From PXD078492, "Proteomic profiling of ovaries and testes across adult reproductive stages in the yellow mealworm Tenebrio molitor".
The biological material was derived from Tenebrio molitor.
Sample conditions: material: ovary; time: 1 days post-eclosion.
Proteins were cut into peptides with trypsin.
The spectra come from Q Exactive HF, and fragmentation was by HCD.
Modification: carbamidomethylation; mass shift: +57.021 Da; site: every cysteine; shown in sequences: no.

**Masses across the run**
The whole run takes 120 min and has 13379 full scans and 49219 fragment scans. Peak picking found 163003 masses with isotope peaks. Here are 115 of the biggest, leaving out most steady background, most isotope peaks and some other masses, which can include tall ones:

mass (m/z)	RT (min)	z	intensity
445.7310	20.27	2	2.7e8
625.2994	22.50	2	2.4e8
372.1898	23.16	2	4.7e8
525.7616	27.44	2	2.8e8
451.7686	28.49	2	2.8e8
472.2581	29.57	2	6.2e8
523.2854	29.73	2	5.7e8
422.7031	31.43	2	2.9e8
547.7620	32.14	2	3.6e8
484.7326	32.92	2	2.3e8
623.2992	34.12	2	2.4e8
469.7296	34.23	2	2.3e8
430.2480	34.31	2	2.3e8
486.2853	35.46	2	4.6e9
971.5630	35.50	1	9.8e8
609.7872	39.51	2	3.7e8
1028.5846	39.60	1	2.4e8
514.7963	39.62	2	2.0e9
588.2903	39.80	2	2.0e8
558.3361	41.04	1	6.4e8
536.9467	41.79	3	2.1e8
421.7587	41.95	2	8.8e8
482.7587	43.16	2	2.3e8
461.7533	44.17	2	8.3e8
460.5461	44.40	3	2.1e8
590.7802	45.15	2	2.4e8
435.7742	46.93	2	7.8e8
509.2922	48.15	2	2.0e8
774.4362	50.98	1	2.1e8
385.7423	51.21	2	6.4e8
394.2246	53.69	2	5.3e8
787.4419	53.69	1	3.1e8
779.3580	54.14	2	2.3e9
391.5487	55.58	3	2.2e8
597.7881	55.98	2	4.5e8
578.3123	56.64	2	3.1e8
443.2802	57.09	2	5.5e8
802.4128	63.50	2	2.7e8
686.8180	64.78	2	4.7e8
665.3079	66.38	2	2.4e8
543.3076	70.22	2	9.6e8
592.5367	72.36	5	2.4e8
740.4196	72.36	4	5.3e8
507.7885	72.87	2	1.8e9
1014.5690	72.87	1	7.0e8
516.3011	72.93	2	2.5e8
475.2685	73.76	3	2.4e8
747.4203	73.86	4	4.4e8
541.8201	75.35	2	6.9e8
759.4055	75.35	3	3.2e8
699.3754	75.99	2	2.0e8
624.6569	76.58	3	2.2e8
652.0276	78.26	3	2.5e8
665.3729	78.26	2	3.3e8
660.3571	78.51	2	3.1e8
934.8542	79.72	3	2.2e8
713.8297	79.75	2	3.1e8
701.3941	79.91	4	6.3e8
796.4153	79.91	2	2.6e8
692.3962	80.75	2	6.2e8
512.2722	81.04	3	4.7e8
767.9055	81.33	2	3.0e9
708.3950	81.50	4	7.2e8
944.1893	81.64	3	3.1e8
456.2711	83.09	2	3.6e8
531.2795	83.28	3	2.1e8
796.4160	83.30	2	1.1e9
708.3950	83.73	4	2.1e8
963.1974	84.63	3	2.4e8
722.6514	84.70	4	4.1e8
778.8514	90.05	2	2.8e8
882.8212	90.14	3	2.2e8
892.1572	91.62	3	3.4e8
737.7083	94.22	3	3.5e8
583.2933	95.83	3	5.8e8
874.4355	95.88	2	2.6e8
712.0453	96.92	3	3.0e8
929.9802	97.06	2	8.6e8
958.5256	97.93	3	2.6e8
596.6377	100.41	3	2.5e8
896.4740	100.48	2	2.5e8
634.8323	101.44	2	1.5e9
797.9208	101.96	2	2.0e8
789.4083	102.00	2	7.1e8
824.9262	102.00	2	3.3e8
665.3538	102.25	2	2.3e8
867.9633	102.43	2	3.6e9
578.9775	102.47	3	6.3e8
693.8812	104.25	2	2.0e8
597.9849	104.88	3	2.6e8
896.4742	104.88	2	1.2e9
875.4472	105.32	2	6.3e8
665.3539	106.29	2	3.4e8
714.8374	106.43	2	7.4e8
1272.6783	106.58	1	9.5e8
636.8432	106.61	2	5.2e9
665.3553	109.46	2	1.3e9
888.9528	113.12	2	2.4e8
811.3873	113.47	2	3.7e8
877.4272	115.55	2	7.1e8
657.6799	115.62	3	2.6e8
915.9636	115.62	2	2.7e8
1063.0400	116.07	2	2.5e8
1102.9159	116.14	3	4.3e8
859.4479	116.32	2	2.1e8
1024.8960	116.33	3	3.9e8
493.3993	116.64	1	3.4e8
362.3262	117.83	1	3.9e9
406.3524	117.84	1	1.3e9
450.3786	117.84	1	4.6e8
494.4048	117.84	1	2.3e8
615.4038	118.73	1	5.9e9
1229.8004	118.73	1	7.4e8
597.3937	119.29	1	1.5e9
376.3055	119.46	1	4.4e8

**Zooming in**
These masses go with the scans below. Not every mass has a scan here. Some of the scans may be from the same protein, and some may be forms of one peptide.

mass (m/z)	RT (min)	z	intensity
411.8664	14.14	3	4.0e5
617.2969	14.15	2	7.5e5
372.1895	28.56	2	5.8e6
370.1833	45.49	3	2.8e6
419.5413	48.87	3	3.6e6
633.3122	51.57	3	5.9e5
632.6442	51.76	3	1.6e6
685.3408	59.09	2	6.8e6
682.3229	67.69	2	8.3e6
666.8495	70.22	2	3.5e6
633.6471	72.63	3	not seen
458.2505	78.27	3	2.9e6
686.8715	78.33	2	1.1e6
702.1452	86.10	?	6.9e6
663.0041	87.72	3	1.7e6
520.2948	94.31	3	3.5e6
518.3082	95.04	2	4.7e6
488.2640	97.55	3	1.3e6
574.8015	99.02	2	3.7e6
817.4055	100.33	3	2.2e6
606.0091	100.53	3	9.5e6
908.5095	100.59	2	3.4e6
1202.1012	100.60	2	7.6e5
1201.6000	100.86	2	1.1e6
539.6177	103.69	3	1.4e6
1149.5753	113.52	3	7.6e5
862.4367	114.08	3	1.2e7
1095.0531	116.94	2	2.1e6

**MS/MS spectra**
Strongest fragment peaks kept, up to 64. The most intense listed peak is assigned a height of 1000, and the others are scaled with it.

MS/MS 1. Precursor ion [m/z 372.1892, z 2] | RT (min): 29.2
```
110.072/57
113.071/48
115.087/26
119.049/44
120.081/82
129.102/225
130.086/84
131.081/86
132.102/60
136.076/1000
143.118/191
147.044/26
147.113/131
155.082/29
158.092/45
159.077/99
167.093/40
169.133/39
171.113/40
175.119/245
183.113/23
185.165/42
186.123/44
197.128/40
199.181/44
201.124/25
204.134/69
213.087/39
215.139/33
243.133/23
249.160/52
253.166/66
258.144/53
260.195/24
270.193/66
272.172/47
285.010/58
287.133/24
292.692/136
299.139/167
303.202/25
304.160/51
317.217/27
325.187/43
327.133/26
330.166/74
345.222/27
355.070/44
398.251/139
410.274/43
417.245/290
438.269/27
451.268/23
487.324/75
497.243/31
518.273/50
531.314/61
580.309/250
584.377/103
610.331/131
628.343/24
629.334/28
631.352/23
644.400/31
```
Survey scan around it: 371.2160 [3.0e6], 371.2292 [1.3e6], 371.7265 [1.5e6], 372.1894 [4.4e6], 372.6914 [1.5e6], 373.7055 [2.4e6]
Match: unknown

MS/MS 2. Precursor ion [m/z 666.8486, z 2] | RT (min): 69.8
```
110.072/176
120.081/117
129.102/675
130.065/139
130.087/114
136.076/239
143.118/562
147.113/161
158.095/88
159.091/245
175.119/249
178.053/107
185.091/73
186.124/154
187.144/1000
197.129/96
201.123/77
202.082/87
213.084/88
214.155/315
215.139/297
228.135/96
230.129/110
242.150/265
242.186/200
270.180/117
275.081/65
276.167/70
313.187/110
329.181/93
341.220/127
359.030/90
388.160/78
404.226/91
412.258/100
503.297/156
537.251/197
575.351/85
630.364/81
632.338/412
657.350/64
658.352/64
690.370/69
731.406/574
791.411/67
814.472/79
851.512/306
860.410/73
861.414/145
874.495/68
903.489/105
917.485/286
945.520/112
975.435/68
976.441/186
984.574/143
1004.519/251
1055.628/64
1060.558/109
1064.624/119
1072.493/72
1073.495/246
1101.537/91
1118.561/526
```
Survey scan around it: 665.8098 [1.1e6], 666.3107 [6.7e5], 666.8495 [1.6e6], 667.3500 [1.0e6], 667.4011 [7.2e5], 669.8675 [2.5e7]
Match: TINSWVEVQTR (confidence 99%)
Interpreted peaks: 158.095 = y_1-NH3; 159.091 = W immonium; 175.119 = y_1; 187.144 = a_2; 197.129 = b_2-H2O; 215.139 = b_2; 276.167 = y_2; 329.181 = b_3; 388.160 = internal-NSW; 404.226 = y_3; 503.297 = y_4; 632.338 = y_5; 731.406 = y_6; 917.485 = y_7; 1004.519 = y_8; 1101.537 = y_9-NH3; 1118.561 = y_9

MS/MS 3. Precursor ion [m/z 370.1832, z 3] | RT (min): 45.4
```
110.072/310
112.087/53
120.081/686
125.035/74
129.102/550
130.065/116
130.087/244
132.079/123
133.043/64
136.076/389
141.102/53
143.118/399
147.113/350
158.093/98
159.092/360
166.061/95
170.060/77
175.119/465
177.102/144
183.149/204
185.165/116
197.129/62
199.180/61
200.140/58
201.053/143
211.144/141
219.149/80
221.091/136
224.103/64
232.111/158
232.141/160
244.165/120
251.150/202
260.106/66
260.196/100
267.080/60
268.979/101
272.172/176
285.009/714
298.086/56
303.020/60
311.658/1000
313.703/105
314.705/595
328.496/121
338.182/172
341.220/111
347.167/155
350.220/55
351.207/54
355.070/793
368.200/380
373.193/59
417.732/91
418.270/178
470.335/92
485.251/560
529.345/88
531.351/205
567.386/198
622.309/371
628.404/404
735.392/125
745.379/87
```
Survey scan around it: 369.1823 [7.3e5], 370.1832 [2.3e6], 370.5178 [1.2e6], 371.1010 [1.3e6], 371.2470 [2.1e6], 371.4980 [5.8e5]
Match: NCVIHFYR (confidence 99%)
Interpreted peaks: 110.072 = H immonium; 112.087 = R-NH3 immonium; 120.081 = F immonium; 133.043 = C(cam) immonium; 136.076 = Y immonium; 158.093 = y_1-NH3; 175.119 = y_1; 311.658 = y_4^2; 338.182 = y_2; 350.220 = internal-VIH; 368.200 = y_5^2; 373.193 = internal-CVI; 417.732 = y_6^2; 485.251 = y_3; 622.309 = y_4; 735.392 = y_5

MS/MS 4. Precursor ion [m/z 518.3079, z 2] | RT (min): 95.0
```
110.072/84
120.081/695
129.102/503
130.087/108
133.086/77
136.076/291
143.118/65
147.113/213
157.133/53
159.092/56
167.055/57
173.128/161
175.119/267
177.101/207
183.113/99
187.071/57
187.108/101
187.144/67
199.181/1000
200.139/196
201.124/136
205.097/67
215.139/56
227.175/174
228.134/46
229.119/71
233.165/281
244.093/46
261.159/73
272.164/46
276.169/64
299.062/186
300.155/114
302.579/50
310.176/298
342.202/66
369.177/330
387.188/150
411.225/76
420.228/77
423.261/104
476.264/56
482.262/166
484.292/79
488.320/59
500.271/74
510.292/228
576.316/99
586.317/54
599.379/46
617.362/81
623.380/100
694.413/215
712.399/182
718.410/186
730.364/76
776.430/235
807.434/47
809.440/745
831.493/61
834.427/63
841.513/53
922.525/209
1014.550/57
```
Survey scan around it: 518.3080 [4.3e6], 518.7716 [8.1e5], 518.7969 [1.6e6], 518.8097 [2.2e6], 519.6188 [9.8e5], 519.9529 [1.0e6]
Match: LLDALSLYK (confidence 99%)
Interpreted peaks: 129.102 = y_1-H2O; 130.087 = y_1-NH3; 136.076 = Y immonium; 147.113 = y_1; 199.181 = a_2; 227.175 = b_2; 300.155 = internal-LDA; 310.176 = y_2; 342.202 = b_3; 387.188 = internal-DALS; 423.261 = y_3; 510.292 = y_4; 623.380 = y_5; 694.413 = y_6; 809.440 = y_7; 922.525 = y_8

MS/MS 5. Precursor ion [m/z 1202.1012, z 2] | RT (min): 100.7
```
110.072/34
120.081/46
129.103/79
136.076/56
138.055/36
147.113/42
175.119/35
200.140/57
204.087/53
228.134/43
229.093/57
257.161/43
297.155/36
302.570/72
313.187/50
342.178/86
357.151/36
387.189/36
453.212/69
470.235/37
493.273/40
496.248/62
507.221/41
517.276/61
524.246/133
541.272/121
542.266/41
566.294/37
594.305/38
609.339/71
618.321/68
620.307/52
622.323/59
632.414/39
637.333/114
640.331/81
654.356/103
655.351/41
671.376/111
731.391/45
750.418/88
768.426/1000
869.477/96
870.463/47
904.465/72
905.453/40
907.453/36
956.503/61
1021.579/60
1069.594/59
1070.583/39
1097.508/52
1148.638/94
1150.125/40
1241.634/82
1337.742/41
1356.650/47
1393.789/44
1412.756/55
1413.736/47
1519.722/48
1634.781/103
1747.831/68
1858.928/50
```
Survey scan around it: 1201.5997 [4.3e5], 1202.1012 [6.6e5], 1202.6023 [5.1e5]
Match: IAQNNIIDYDGDLSTPPGLQEK via the M+2 peak (confidence 99%)
Interpreted peaks: 129.103 = y_1-H2O; 136.076 = Y immonium; 147.113 = y_1; 200.140 = internal-NI-CO; 228.134 = internal-NI; 229.093 = internal-NN; 313.187 = b_3; 342.178 = internal-NNI; 357.151 = internal-QNN; 387.189 = y_3-NH3; 470.235 = internal-QNNI; 493.273 = internal-PPGLQ; 524.246 = b_5-NH3; 541.272 = b_5; 622.323 = internal-PPGLQE; 637.333 = b_6-NH3; 654.356 = b_6; 671.376 = y_6; 750.418 = b_7-NH3; 768.426 = y_7; 869.477 = y_8; 956.503 = y_9; 1069.594 = y_10; 1241.634 = y_12; 1356.650 = y_13; 1519.722 = y_14; 1747.831 = y_16

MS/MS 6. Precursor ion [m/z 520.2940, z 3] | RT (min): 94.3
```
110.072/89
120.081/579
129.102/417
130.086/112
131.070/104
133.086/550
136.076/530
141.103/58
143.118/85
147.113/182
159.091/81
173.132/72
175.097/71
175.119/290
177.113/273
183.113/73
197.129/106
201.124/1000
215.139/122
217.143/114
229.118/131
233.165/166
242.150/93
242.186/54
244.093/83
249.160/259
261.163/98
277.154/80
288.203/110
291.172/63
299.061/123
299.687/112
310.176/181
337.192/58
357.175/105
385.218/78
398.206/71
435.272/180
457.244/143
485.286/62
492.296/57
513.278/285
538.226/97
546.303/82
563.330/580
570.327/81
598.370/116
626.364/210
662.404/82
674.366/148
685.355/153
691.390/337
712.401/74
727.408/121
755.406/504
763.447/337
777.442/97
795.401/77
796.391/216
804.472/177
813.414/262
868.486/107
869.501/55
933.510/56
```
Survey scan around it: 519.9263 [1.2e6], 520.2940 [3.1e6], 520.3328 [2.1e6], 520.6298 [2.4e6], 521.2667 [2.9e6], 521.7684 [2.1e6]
Match: LRDQLELQQFLR (confidence 99%)
Interpreted peaks: 120.081 = F immonium; 175.119 = y_1; 288.203 = y_2; 357.175 = internal-DQL; 385.218 = b_3; 435.272 = y_3; 485.286 = a_4; 513.278 = b_4; 546.303 = y_4-NH3; 563.330 = y_4; 598.370 = a_5; 626.364 = b_5; 674.366 = y_5-NH3; 691.390 = y_5; 727.408 = a_6; 755.406 = b_6; 804.472 = y_6; 868.486 = b_7; 933.510 = y_7

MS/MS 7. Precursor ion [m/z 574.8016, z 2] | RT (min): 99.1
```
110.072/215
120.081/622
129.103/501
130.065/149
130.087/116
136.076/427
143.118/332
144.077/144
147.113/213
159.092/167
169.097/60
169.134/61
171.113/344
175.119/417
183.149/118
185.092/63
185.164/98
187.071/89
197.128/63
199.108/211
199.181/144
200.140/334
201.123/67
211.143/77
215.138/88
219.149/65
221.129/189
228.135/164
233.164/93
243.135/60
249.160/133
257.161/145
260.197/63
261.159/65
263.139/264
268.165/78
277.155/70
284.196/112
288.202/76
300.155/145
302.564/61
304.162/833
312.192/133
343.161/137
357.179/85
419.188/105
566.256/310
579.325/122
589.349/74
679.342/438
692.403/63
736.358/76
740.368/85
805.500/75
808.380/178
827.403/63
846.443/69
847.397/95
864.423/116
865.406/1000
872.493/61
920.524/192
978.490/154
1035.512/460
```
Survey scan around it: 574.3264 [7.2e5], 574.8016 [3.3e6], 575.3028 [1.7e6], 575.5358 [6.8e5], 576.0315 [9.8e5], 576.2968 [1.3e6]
Match: LGLGEIFDER (confidence 99%)
Interpreted peaks: 120.081 = F immonium; 143.118 = a_2; 171.113 = b_2; 175.119 = y_1; 187.071 = internal-GE; 215.138 = internal-EI-CO; 228.135 = internal-GLG; 233.164 = internal-IF-CO; 243.135 = internal-EI; 261.159 = internal-IF; 284.196 = b_3; 300.155 = internal-LGE; 304.162 = y_2; 357.179 = internal-GLGE; 419.188 = y_3; 566.256 = y_4; 679.342 = y_5; 808.380 = y_6; 847.397 = y_7-H2O; 865.406 = y_7; 978.490 = y_8; 1035.512 = y_9

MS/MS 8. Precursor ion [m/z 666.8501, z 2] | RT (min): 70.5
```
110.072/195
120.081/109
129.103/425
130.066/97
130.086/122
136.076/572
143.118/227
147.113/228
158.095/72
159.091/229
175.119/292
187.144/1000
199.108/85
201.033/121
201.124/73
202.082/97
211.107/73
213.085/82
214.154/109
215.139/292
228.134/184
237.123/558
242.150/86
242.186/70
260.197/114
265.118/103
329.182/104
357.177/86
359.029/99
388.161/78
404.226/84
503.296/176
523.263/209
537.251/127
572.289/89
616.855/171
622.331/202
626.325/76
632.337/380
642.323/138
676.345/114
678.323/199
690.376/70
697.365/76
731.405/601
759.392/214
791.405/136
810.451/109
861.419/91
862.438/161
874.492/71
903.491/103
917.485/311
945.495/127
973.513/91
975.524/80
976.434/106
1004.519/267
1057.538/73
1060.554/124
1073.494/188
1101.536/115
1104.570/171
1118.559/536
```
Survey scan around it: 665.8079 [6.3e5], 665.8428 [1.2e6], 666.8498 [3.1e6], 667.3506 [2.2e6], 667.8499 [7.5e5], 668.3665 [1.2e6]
Same precursor as scan 2. Shared peaks include that scan's y_1, y_3, y_4, y_5, y_6, y_7, y_8 and y_9.
Match: TINSWVEVQTR (confidence 99%)
Interpreted peaks: 159.091 = W immonium; 175.119 = y_1; 187.144 = a_2; 215.139 = b_2; 329.182 = b_3; 357.177 = internal-EVQ; 388.161 = internal-NSW; 404.226 = y_3; 503.296 = y_4; 632.337 = y_5; 731.405 = y_6; 917.485 = y_7; 1004.519 = y_8; 1057.538 = b_9; 1101.536 = y_9-NH3; 1118.559 = y_9

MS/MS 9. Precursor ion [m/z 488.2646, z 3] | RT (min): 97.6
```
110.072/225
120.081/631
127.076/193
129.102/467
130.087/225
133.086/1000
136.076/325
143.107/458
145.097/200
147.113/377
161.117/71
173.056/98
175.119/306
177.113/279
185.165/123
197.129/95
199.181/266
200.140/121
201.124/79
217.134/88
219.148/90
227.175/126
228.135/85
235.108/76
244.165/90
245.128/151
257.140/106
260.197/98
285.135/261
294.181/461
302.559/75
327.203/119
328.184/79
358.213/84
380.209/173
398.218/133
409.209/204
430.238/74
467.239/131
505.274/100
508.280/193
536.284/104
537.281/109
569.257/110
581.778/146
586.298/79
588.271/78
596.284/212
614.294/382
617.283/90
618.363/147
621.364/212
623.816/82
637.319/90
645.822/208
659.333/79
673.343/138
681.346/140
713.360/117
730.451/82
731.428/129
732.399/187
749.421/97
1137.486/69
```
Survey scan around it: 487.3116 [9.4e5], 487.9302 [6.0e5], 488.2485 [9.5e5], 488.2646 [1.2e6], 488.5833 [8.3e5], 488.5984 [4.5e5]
Match: HFLSEVQLVDFK via the M+1 peak (confidence 99%)
Interpreted peaks: 110.072 = H immonium; 120.081 = F immonium; 129.102 = y_1-H2O; 130.087 = y_1-NH3; 147.113 = y_1; 257.140 = a_2; 285.135 = b_2; 294.181 = y_2; 380.209 = b_3-H2O; 398.218 = b_3; 409.209 = y_3; 467.239 = b_4-H2O; 508.280 = y_4; 586.298 = a_5; 596.284 = b_5-H2O; 614.294 = b_5; 621.364 = y_5; 713.360 = b_6; 732.399 = y_6-NH3; 749.421 = y_6

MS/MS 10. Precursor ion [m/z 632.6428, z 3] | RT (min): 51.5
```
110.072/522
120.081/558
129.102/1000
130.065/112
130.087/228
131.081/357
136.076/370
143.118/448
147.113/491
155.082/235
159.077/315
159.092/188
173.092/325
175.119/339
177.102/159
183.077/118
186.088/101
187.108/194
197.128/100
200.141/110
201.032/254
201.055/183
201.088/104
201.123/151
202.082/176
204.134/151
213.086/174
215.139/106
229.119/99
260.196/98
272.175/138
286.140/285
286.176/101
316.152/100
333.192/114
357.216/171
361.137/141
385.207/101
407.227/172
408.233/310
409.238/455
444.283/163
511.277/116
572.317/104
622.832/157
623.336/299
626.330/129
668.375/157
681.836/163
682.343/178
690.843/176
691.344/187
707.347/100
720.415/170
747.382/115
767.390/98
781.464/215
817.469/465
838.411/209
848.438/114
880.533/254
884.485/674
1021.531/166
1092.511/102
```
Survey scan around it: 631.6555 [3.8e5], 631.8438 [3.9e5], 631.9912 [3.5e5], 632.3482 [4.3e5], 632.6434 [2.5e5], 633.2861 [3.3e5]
Match: EASNIETEHPEEAAVIR via the M+1 peak (confidence 85%)
Interpreted peaks: 110.072 = H immonium; 173.092 = a_2; 175.119 = y_1; 183.077 = b_2-H2O; 201.088 = b_2; 511.277 = y_9^2; 626.330 = y_11^2; 681.836 = y_12-H2O^2; 682.343 = y_12-H2O^2 13C; 690.843 = y_12^2; 691.344 = y_12^2 13C; 747.382 = y_13^2; 884.485 = y_8; 1021.531 = y_9

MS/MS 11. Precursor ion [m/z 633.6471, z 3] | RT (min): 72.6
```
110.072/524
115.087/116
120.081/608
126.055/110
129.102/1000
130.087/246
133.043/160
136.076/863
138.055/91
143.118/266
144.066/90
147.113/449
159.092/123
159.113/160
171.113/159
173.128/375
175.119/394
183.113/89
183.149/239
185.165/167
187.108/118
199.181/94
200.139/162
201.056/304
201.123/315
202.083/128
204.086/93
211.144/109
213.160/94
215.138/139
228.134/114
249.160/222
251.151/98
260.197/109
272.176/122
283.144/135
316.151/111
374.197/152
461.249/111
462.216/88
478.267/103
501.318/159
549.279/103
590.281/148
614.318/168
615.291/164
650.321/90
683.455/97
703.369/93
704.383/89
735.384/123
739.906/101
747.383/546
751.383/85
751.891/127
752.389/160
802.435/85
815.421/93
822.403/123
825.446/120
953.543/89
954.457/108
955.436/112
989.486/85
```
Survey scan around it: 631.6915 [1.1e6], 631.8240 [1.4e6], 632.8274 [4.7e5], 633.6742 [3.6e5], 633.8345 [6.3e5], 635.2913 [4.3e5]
Match: SNPIHNLNNAFNVAEDK via the M+2 peak (confidence 65%)
Interpreted peaks: 110.072 = H immonium; 120.081 = F immonium; 129.102 = y_1-H2O; 130.087 = y_1-NH3; 147.113 = y_1; 202.083 = b_2; 462.216 = y_4; 549.279 = b_5; 822.403 = y_7; 989.486 = y_9-H2O

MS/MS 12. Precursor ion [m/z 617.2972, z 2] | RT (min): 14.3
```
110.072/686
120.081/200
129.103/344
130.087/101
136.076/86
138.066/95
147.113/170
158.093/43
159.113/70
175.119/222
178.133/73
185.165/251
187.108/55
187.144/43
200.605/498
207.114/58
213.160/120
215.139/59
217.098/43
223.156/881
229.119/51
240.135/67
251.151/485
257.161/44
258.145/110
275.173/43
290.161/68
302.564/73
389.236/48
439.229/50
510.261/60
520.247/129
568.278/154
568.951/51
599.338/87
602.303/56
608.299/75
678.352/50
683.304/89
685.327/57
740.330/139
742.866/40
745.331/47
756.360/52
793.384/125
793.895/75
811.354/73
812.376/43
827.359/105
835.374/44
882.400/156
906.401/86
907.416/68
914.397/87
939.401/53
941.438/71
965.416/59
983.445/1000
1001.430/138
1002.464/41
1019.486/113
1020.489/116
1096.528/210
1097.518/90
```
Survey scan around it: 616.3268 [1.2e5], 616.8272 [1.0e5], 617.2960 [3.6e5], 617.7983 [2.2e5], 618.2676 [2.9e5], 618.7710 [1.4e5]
Match: HITAQDETYR (confidence 99%)
Interpreted peaks: 110.072 = H immonium; 136.076 = Y immonium; 158.093 = y_1-NH3; 175.119 = y_1; 187.144 = internal-IT-CO; 215.139 = internal-IT; 223.156 = a_2; 251.151 = b_2; 439.229 = y_3; 568.278 = y_4; 608.299 = prec-H2O^2; 683.304 = y_5; 811.354 = y_6; 882.400 = y_7; 965.416 = y_8-H2O; 983.445 = y_8; 1096.528 = y_9
Likely interfering peptide: FSSSSGYGGGSSR [z=2] - 520.247 = y_6; 740.330 = y_8; 914.397 = y_10; 1001.430 = y_11

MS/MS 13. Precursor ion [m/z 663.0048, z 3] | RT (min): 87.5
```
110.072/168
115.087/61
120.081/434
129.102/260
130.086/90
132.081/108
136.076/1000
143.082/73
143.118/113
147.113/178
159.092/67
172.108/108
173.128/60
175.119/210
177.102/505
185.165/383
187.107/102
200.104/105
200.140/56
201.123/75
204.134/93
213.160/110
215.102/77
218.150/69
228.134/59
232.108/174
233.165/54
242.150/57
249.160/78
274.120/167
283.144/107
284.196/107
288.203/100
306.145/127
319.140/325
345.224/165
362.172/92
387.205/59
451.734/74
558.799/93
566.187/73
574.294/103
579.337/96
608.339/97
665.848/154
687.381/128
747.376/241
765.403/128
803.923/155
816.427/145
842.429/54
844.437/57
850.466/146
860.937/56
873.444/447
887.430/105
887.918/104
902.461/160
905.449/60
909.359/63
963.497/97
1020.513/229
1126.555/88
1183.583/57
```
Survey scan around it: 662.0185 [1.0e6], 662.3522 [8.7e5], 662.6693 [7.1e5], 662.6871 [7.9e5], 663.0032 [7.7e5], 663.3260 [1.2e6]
Match: LVSQDNFGHDLTAVEAAAK via the M+1 peak (confidence 50%)
Interpreted peaks: 110.072 = H immonium; 120.081 = F immonium; 129.102 = y_1-H2O; 130.086 = y_1-NH3; 147.113 = y_1; 185.165 = a_2; 200.140 = y_2-H2O; 201.123 = y_2-NH3; 213.160 = b_2; 218.150 = y_2; 887.430 = y_17^2

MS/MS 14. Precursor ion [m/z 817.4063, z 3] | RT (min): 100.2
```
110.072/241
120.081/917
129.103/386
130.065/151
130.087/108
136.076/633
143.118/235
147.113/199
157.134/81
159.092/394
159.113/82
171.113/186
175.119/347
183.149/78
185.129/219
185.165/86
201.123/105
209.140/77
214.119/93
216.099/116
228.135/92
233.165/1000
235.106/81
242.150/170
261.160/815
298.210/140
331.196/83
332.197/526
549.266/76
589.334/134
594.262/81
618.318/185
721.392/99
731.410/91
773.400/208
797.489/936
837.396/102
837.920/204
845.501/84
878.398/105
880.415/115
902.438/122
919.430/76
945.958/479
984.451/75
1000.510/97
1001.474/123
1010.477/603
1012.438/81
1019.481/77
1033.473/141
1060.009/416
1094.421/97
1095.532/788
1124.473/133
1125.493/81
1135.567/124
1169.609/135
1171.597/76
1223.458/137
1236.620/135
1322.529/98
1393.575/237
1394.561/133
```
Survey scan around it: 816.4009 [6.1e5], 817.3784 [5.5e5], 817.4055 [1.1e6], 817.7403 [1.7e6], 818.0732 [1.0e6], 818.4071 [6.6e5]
Match: FLAVESEEGYRPCDPALVLER (confidence 99%)
Interpreted peaks: 120.081 = F immonium; 136.076 = Y immonium; 143.118 = internal-AV-CO; 157.134 = internal-LA-CO; 171.113 = internal-AV; 175.119 = y_1; 185.129 = internal-LA; 233.165 = a_2; 261.160 = b_2; 332.197 = b_3; 773.400 = y_13^2; 797.489 = y_7; 837.920 = y_14^2; 902.438 = y_15^2; 945.958 = y_16^2; 1001.474 = y_17-H2O^2; 1010.477 = y_17^2; 1060.009 = y_18^2; 1095.532 = y_19^2; 1169.609 = y_10

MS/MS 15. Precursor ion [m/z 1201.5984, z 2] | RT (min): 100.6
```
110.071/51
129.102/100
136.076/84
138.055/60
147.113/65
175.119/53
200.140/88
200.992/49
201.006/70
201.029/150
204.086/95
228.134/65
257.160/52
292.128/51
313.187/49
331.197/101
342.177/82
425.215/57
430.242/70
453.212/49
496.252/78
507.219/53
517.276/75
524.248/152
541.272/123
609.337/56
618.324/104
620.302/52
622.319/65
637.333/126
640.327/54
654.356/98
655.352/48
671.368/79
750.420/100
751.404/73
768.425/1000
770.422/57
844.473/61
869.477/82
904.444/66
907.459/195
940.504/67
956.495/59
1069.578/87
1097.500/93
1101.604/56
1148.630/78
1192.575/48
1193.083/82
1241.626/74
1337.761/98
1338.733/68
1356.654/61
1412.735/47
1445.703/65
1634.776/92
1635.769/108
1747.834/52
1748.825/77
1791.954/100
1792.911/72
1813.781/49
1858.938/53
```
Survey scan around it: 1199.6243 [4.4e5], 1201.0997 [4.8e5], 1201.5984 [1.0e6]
Match: IAQNNIIDYDGDLSTPPGLQEK via the M+1 peak (confidence 99%)
Interpreted peaks: 129.102 = y_1-H2O; 136.076 = Y immonium; 147.113 = y_1; 200.140 = internal-NI-CO; 228.134 = internal-NI; 313.187 = b_3; 342.177 = internal-NNI; 524.248 = b_5-NH3; 541.272 = b_5; 622.319 = internal-PPGLQE; 637.333 = b_6-NH3; 654.356 = b_6; 671.368 = y_6; 750.420 = b_7-NH3; 751.404 = y_7-NH3; 768.425 = y_7; 869.477 = y_8; 956.495 = y_9; 1069.578 = y_10; 1192.575 = prec-NH3^2; 1193.083 = prec-NH3^2 13C; 1241.626 = y_12; 1356.654 = y_13; 1445.703 = b_13; 1634.776 = y_15; 1635.769 = y_15 13C; 1747.834 = y_16; 1748.825 = y_16 13C

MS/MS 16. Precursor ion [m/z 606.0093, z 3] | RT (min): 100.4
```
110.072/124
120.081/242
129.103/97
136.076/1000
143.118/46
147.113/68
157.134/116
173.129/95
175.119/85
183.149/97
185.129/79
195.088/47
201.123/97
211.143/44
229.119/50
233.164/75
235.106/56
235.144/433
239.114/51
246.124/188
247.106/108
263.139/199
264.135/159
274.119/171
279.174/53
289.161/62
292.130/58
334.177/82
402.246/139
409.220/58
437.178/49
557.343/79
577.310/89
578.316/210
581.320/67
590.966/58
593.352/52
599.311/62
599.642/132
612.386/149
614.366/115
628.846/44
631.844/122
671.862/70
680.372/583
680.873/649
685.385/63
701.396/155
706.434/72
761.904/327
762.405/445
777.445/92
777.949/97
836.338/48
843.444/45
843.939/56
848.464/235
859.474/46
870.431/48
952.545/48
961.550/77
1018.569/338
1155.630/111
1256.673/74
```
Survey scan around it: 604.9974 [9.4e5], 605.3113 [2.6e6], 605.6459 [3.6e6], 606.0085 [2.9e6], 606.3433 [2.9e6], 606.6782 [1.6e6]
Match: VYAILTHGIFSGPAITR (confidence 99%)
Interpreted peaks: 110.072 = H immonium; 120.081 = F immonium; 136.076 = Y immonium; 157.134 = internal-AI-CO; 175.119 = y_1; 185.129 = internal-AI; 195.088 = internal-HG; 235.106 = internal-YA; 235.144 = a_2; 239.114 = internal-TH; 263.139 = b_2; 274.119 = internal-FSG-H2O; 279.174 = y_5^2; 292.130 = internal-FSG; 334.177 = b_3; 409.220 = internal-LTHG; 557.343 = y_5; 578.316 = y_11^2; 614.366 = y_6; 628.846 = y_12^2; 685.385 = y_13^2; 701.396 = y_7; 777.445 = y_15^2; 777.949 = y_15^2 13C; 848.464 = y_8; 961.550 = y_9; 1018.569 = y_10; 1155.630 = y_11; 1256.673 = y_12

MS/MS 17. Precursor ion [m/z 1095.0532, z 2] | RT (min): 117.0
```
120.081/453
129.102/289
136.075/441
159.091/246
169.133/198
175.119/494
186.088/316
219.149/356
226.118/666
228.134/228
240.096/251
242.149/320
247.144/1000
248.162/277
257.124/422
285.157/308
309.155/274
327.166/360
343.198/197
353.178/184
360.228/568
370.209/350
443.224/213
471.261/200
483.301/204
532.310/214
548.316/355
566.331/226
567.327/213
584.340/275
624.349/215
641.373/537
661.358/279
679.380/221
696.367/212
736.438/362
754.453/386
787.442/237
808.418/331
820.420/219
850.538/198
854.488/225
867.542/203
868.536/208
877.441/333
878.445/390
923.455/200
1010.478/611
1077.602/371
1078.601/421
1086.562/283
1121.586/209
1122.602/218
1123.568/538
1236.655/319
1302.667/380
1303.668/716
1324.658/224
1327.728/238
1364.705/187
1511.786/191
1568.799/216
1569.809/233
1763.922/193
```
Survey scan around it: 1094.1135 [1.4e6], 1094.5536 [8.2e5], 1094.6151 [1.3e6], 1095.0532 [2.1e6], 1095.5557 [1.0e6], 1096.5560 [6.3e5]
Match: VFLMEGFQLLSDFENAVTK via the M+1 peak (confidence 99%)
Interpreted peaks: 120.081 = F immonium; 129.102 = y_1-H2O; 219.149 = a_2; 247.144 = b_2; 248.162 = y_2; 285.157 = internal-NAV; 360.228 = b_3; 532.310 = y_5; 661.358 = y_6; 808.418 = y_7; 923.455 = y_8; 1010.478 = y_9; 1123.568 = y_10; 1236.655 = y_11; 1364.705 = y_12; 1511.786 = y_13; 1568.799 = y_14; 1569.809 = y_14 13C

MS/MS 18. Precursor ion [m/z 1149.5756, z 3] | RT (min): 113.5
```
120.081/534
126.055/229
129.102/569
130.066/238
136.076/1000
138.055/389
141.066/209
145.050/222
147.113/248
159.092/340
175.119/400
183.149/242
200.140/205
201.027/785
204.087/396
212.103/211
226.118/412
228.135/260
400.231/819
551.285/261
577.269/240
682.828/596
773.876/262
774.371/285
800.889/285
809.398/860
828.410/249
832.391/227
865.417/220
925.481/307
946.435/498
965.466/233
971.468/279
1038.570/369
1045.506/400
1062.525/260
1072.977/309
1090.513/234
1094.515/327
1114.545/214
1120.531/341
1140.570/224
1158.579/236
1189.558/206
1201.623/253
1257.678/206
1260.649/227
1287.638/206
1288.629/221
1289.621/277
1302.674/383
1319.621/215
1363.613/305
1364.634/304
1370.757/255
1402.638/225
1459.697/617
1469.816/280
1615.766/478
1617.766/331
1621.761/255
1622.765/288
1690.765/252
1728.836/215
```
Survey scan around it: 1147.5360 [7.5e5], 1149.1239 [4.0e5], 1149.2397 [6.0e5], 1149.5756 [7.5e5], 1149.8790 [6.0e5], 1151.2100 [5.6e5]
Match: ALENEISAHEPQLNAVIGVGDELVNSGHFGAEK via the M+2 peak (confidence 99%)
Interpreted peaks: 120.081 = F immonium; 129.102 = y_1-H2O; 130.066 = y_2-NH3^2; 147.113 = y_1; 551.285 = y_5; 773.876 = b_14^2; 774.371 = b_14^2 13C; 800.889 = b_15-NH3^2; 809.398 = b_15^2; 828.410 = b_8; 832.391 = y_8; 946.435 = y_9; 965.466 = b_9; 1045.506 = y_10; 1094.515 = b_10; 1140.570 = y_11-H2O; 1158.579 = y_11; 1287.638 = y_12; 1319.621 = b_12; 1402.638 = y_13; 1459.697 = y_14; 1615.766 = y_16; 1617.766 = b_15; 1621.761 = y_31-H2O^2; 1728.836 = y_17

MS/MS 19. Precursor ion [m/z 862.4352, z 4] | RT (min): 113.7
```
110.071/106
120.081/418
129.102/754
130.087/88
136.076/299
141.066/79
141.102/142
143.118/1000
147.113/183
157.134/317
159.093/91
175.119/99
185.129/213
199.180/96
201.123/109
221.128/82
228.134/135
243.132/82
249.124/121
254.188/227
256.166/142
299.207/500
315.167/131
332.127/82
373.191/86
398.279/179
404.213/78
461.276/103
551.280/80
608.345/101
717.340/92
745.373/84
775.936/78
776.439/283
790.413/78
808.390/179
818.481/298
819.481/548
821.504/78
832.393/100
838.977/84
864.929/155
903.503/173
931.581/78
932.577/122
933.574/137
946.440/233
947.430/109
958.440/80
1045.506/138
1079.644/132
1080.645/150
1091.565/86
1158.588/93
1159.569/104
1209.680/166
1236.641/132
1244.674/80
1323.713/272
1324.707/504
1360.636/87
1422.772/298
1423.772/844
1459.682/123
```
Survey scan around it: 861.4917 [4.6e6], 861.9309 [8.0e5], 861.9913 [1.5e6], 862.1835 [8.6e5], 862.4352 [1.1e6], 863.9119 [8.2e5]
Match: ALENEISAHEPQLNAVIGVGDELVNSGHFGAEK via the M+2 peak (confidence 85%)
Interpreted peaks: 110.071 = H immonium; 120.081 = F immonium; 129.102 = y_1-H2O; 130.087 = y_1-NH3; 147.113 = y_1; 157.134 = a_2; 185.129 = b_2; 249.124 = y_7^3; 373.191 = y_7^2; 404.213 = y_4; 551.280 = y_5; 745.373 = y_7; 808.390 = y_16^2; 832.393 = y_8; 864.929 = y_17^2; 946.440 = y_9; 1045.506 = y_10; 1158.588 = y_11; 1459.682 = y_14

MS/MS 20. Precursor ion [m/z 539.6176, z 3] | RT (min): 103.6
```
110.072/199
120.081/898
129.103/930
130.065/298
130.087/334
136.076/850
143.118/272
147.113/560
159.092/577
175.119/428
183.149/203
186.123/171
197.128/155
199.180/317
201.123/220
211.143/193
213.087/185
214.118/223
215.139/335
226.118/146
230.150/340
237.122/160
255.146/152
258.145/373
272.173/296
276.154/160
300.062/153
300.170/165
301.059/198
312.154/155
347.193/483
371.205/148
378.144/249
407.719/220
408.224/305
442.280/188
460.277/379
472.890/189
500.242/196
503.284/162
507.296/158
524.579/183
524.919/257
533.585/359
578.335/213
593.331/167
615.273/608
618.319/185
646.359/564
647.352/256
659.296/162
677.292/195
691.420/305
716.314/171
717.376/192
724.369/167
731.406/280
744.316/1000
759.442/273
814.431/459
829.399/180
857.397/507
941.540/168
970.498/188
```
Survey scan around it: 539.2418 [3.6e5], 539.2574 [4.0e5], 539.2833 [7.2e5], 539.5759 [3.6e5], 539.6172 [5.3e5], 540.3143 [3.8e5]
Match: RDVEDELLWIAEK via the M+1 peak (confidence 99%)
Interpreted peaks: 129.103 = y_1-H2O; 130.087 = y_1-NH3; 147.113 = y_1; 159.092 = W immonium; 258.145 = y_2-H2O; 276.154 = y_2; 347.193 = y_3; 371.205 = b_3; 460.277 = y_4; 500.242 = b_4; 615.273 = b_5; 646.359 = y_5; 744.316 = b_6; 759.442 = y_6; 829.399 = a_7; 857.397 = b_7; 970.498 = b_8

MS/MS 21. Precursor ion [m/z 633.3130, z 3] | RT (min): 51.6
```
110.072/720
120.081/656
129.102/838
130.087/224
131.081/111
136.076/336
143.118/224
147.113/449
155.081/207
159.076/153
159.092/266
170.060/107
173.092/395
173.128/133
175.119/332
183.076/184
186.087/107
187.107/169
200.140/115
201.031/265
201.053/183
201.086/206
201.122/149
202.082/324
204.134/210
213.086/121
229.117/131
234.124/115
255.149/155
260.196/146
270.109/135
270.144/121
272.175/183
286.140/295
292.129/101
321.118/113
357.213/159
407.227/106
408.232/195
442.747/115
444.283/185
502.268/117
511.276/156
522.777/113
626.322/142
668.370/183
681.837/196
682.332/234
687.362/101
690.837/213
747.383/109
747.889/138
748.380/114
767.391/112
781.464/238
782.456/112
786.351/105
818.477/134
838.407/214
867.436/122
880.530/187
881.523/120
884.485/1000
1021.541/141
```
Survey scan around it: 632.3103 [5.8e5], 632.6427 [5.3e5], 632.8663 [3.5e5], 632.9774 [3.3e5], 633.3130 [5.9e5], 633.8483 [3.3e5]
Match: EASNIETEHPEEAAVIR via the M+3 peak (confidence 90%)
Interpreted peaks: 110.072 = H immonium; 173.092 = a_2; 175.119 = y_1; 183.076 = b_2-H2O; 201.086 = b_2; 270.109 = b_3-H2O; 442.747 = y_8^2; 502.268 = y_9-H2O^2; 511.276 = y_9^2; 626.322 = y_11^2; 681.837 = y_12-H2O^2; 682.332 = y_12-NH3^2; 690.837 = y_12^2; 747.383 = y_13^2; 747.889 = y_13^2 13C; 884.485 = y_8; 1021.541 = y_9

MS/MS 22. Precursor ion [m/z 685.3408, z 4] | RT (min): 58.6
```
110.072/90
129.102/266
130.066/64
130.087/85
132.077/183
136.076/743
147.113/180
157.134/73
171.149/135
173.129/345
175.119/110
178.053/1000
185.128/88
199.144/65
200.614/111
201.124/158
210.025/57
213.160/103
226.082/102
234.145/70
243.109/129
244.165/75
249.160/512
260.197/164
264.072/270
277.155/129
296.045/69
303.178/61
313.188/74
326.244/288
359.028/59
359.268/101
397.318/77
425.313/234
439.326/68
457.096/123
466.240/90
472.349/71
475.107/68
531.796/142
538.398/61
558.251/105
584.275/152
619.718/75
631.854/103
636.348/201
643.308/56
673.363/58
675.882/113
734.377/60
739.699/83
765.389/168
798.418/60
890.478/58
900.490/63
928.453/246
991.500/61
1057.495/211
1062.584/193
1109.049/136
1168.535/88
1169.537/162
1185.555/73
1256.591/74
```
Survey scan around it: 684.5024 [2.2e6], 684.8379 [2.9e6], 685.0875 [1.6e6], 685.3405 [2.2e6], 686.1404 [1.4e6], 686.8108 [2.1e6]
Match: unassigned

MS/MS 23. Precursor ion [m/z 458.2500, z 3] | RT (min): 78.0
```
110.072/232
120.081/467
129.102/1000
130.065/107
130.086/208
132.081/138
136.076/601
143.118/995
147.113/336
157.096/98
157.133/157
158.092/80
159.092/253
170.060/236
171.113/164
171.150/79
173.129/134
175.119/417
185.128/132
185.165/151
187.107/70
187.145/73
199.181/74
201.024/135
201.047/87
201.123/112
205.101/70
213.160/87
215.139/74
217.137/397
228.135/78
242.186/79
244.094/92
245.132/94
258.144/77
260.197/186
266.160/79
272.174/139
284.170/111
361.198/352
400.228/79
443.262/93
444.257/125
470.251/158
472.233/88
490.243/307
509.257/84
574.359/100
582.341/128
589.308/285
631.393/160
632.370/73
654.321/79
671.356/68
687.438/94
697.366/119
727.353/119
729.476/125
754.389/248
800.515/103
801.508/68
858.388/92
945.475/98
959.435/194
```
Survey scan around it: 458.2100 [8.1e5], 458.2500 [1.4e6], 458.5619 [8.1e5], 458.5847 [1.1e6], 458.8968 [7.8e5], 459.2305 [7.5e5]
Match: WIKENIVEWR (confidence 99%)
Interpreted peaks: 158.092 = y_1-NH3; 159.092 = W immonium; 175.119 = y_1; 272.174 = a_2; 361.198 = y_2; 472.233 = y_3-H2O; 490.243 = y_3; 589.308 = y_4; 654.321 = b_5-NH3; 671.356 = b_5; 945.475 = y_7

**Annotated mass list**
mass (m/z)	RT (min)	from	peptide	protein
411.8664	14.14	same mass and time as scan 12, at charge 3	HITAQDETYR	Spectrin beta chain, non-erythrocytic 2 (A0A8J6LI77)
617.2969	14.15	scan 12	HITAQDETYR	Spectrin beta chain, non-erythrocytic 2 (A0A8J6LI77)
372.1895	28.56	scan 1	unassigned	-
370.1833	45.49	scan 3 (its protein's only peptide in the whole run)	NCVIHFYR	Integrin alpha-PS1 (A0A8J6H6H5) (rests on one peptide)
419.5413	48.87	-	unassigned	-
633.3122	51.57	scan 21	EASNIETEHPEEAAVIR via the M+3 peak	Spectrin beta chain, non-erythrocytic 2 (A0A8J6LI77)
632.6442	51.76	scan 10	EASNIETEHPEEAAVIR via the M+1 peak	Spectrin beta chain, non-erythrocytic 2 (A0A8J6LI77)
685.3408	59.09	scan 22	unassigned	-
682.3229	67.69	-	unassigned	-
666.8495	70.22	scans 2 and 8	TINSWVEVQTR	Serpin domain-containing protein (A0A8J6L5F4)
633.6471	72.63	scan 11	SNPIHNLNNAFNVAEDK via the M+2 peak (uncertain)	Spectrin beta chain, non-erythrocytic 2 (A0A8J6LI77), if the peptide is right
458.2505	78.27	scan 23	WIKENIVEWR	Ribose-phosphate pyrophosphokinase 2 (A0A8J6HAP2)
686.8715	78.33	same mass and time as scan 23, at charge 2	WIKENIVEWR	Ribose-phosphate pyrophosphokinase 2 (A0A8J6HAP2)
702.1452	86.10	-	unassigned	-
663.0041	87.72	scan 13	LVSQDNFGHDLTAVEAAAK via the M+1 peak (uncertain)	Spectrin beta chain, non-erythrocytic 2 (A0A8J6LI77), if the peptide is right
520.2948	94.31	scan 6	LRDQLELQQFLR	Spectrin beta chain, non-erythrocytic 2 (A0A8J6LI77)
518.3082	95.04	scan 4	LLDALSLYK	Spectrin beta chain, non-erythrocytic 2 (A0A8J6LI77)
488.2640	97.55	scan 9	HFLSEVQLVDFK via the M+1 peak	Serpin domain-containing protein (A0A8J6L5F4)
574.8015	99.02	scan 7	LGLGEIFDER	Serpin domain-containing protein (A0A8J6L5F4)
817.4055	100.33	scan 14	FLAVESEEGYRPCDPALVLER	Spectrin beta chain, non-erythrocytic 2 (A0A8J6LI77)
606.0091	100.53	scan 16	VYAILTHGIFSGPAITR	Ribose-phosphate pyrophosphokinase 2 (A0A8J6HAP2)
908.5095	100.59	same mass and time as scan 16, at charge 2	VYAILTHGIFSGPAITR	Ribose-phosphate pyrophosphokinase 2 (A0A8J6HAP2)
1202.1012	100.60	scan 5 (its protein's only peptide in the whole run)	IAQNNIIDYDGDLSTPPGLQEK via the M+2 peak	Integrin alpha-PS1 (A0A8J6H6H5) (rests on one peptide)
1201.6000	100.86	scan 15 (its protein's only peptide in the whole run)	IAQNNIIDYDGDLSTPPGLQEK via the M+1 peak	Integrin alpha-PS1 (A0A8J6H6H5) (rests on one peptide)
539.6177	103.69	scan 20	RDVEDELLWIAEK via the M+1 peak	Spectrin beta chain, non-erythrocytic 2 (A0A8J6LI77)
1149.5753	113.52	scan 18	ALENEISAHEPQLNAVIGVGDELVNSGHFGAEK via the M+2 peak	Spectrin beta chain, non-erythrocytic 2 (A0A8J6LI77)
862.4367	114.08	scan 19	ALENEISAHEPQLNAVIGVGDELVNSGHFGAEK via the M+2 peak	Spectrin beta chain, non-erythrocytic 2 (A0A8J6LI77)
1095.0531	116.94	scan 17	VFLMEGFQLLSDFENAVTK via the M+1 peak	Serpin domain-containing protein (A0A8J6L5F4)

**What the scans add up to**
- Scans 2, 7, 8, 9 and 17: 4 peptides of Serpin domain-containing protein (GEV33_011101, A0A8J6L5F4). These scans cover residues 95-125, 133-143 and 287-296 of its 380 residues.
- Scans 3, 5 and 15: 2 peptides of Integrin alpha-PS1 (GEV33_013793, A0A8J6H6H5). These scans cover residues 1405-1412 and 1493-1514 of its 1575 residues.
- Scans 4, 6, 10, 12, 14, 18, 19, 20 and 21: 7 peptides of Spectrin beta chain, non-erythrocytic 2 (GEV33_002989, A0A8J6LI77). These scans cover residues 588-608, 678-710, 841-849, 1014-1030, 1270-1281, 1294-1303 and 1493-1505 of its 1567 residues. Scans 11 and 13 may belong here too.
- Scans 16 and 23: 2 peptides of Ribose-phosphate pyrophosphokinase 2 (GEV33_011970, A0A8J6HAP2). These scans cover residues 181-190 and 271-287 of its 345 residues.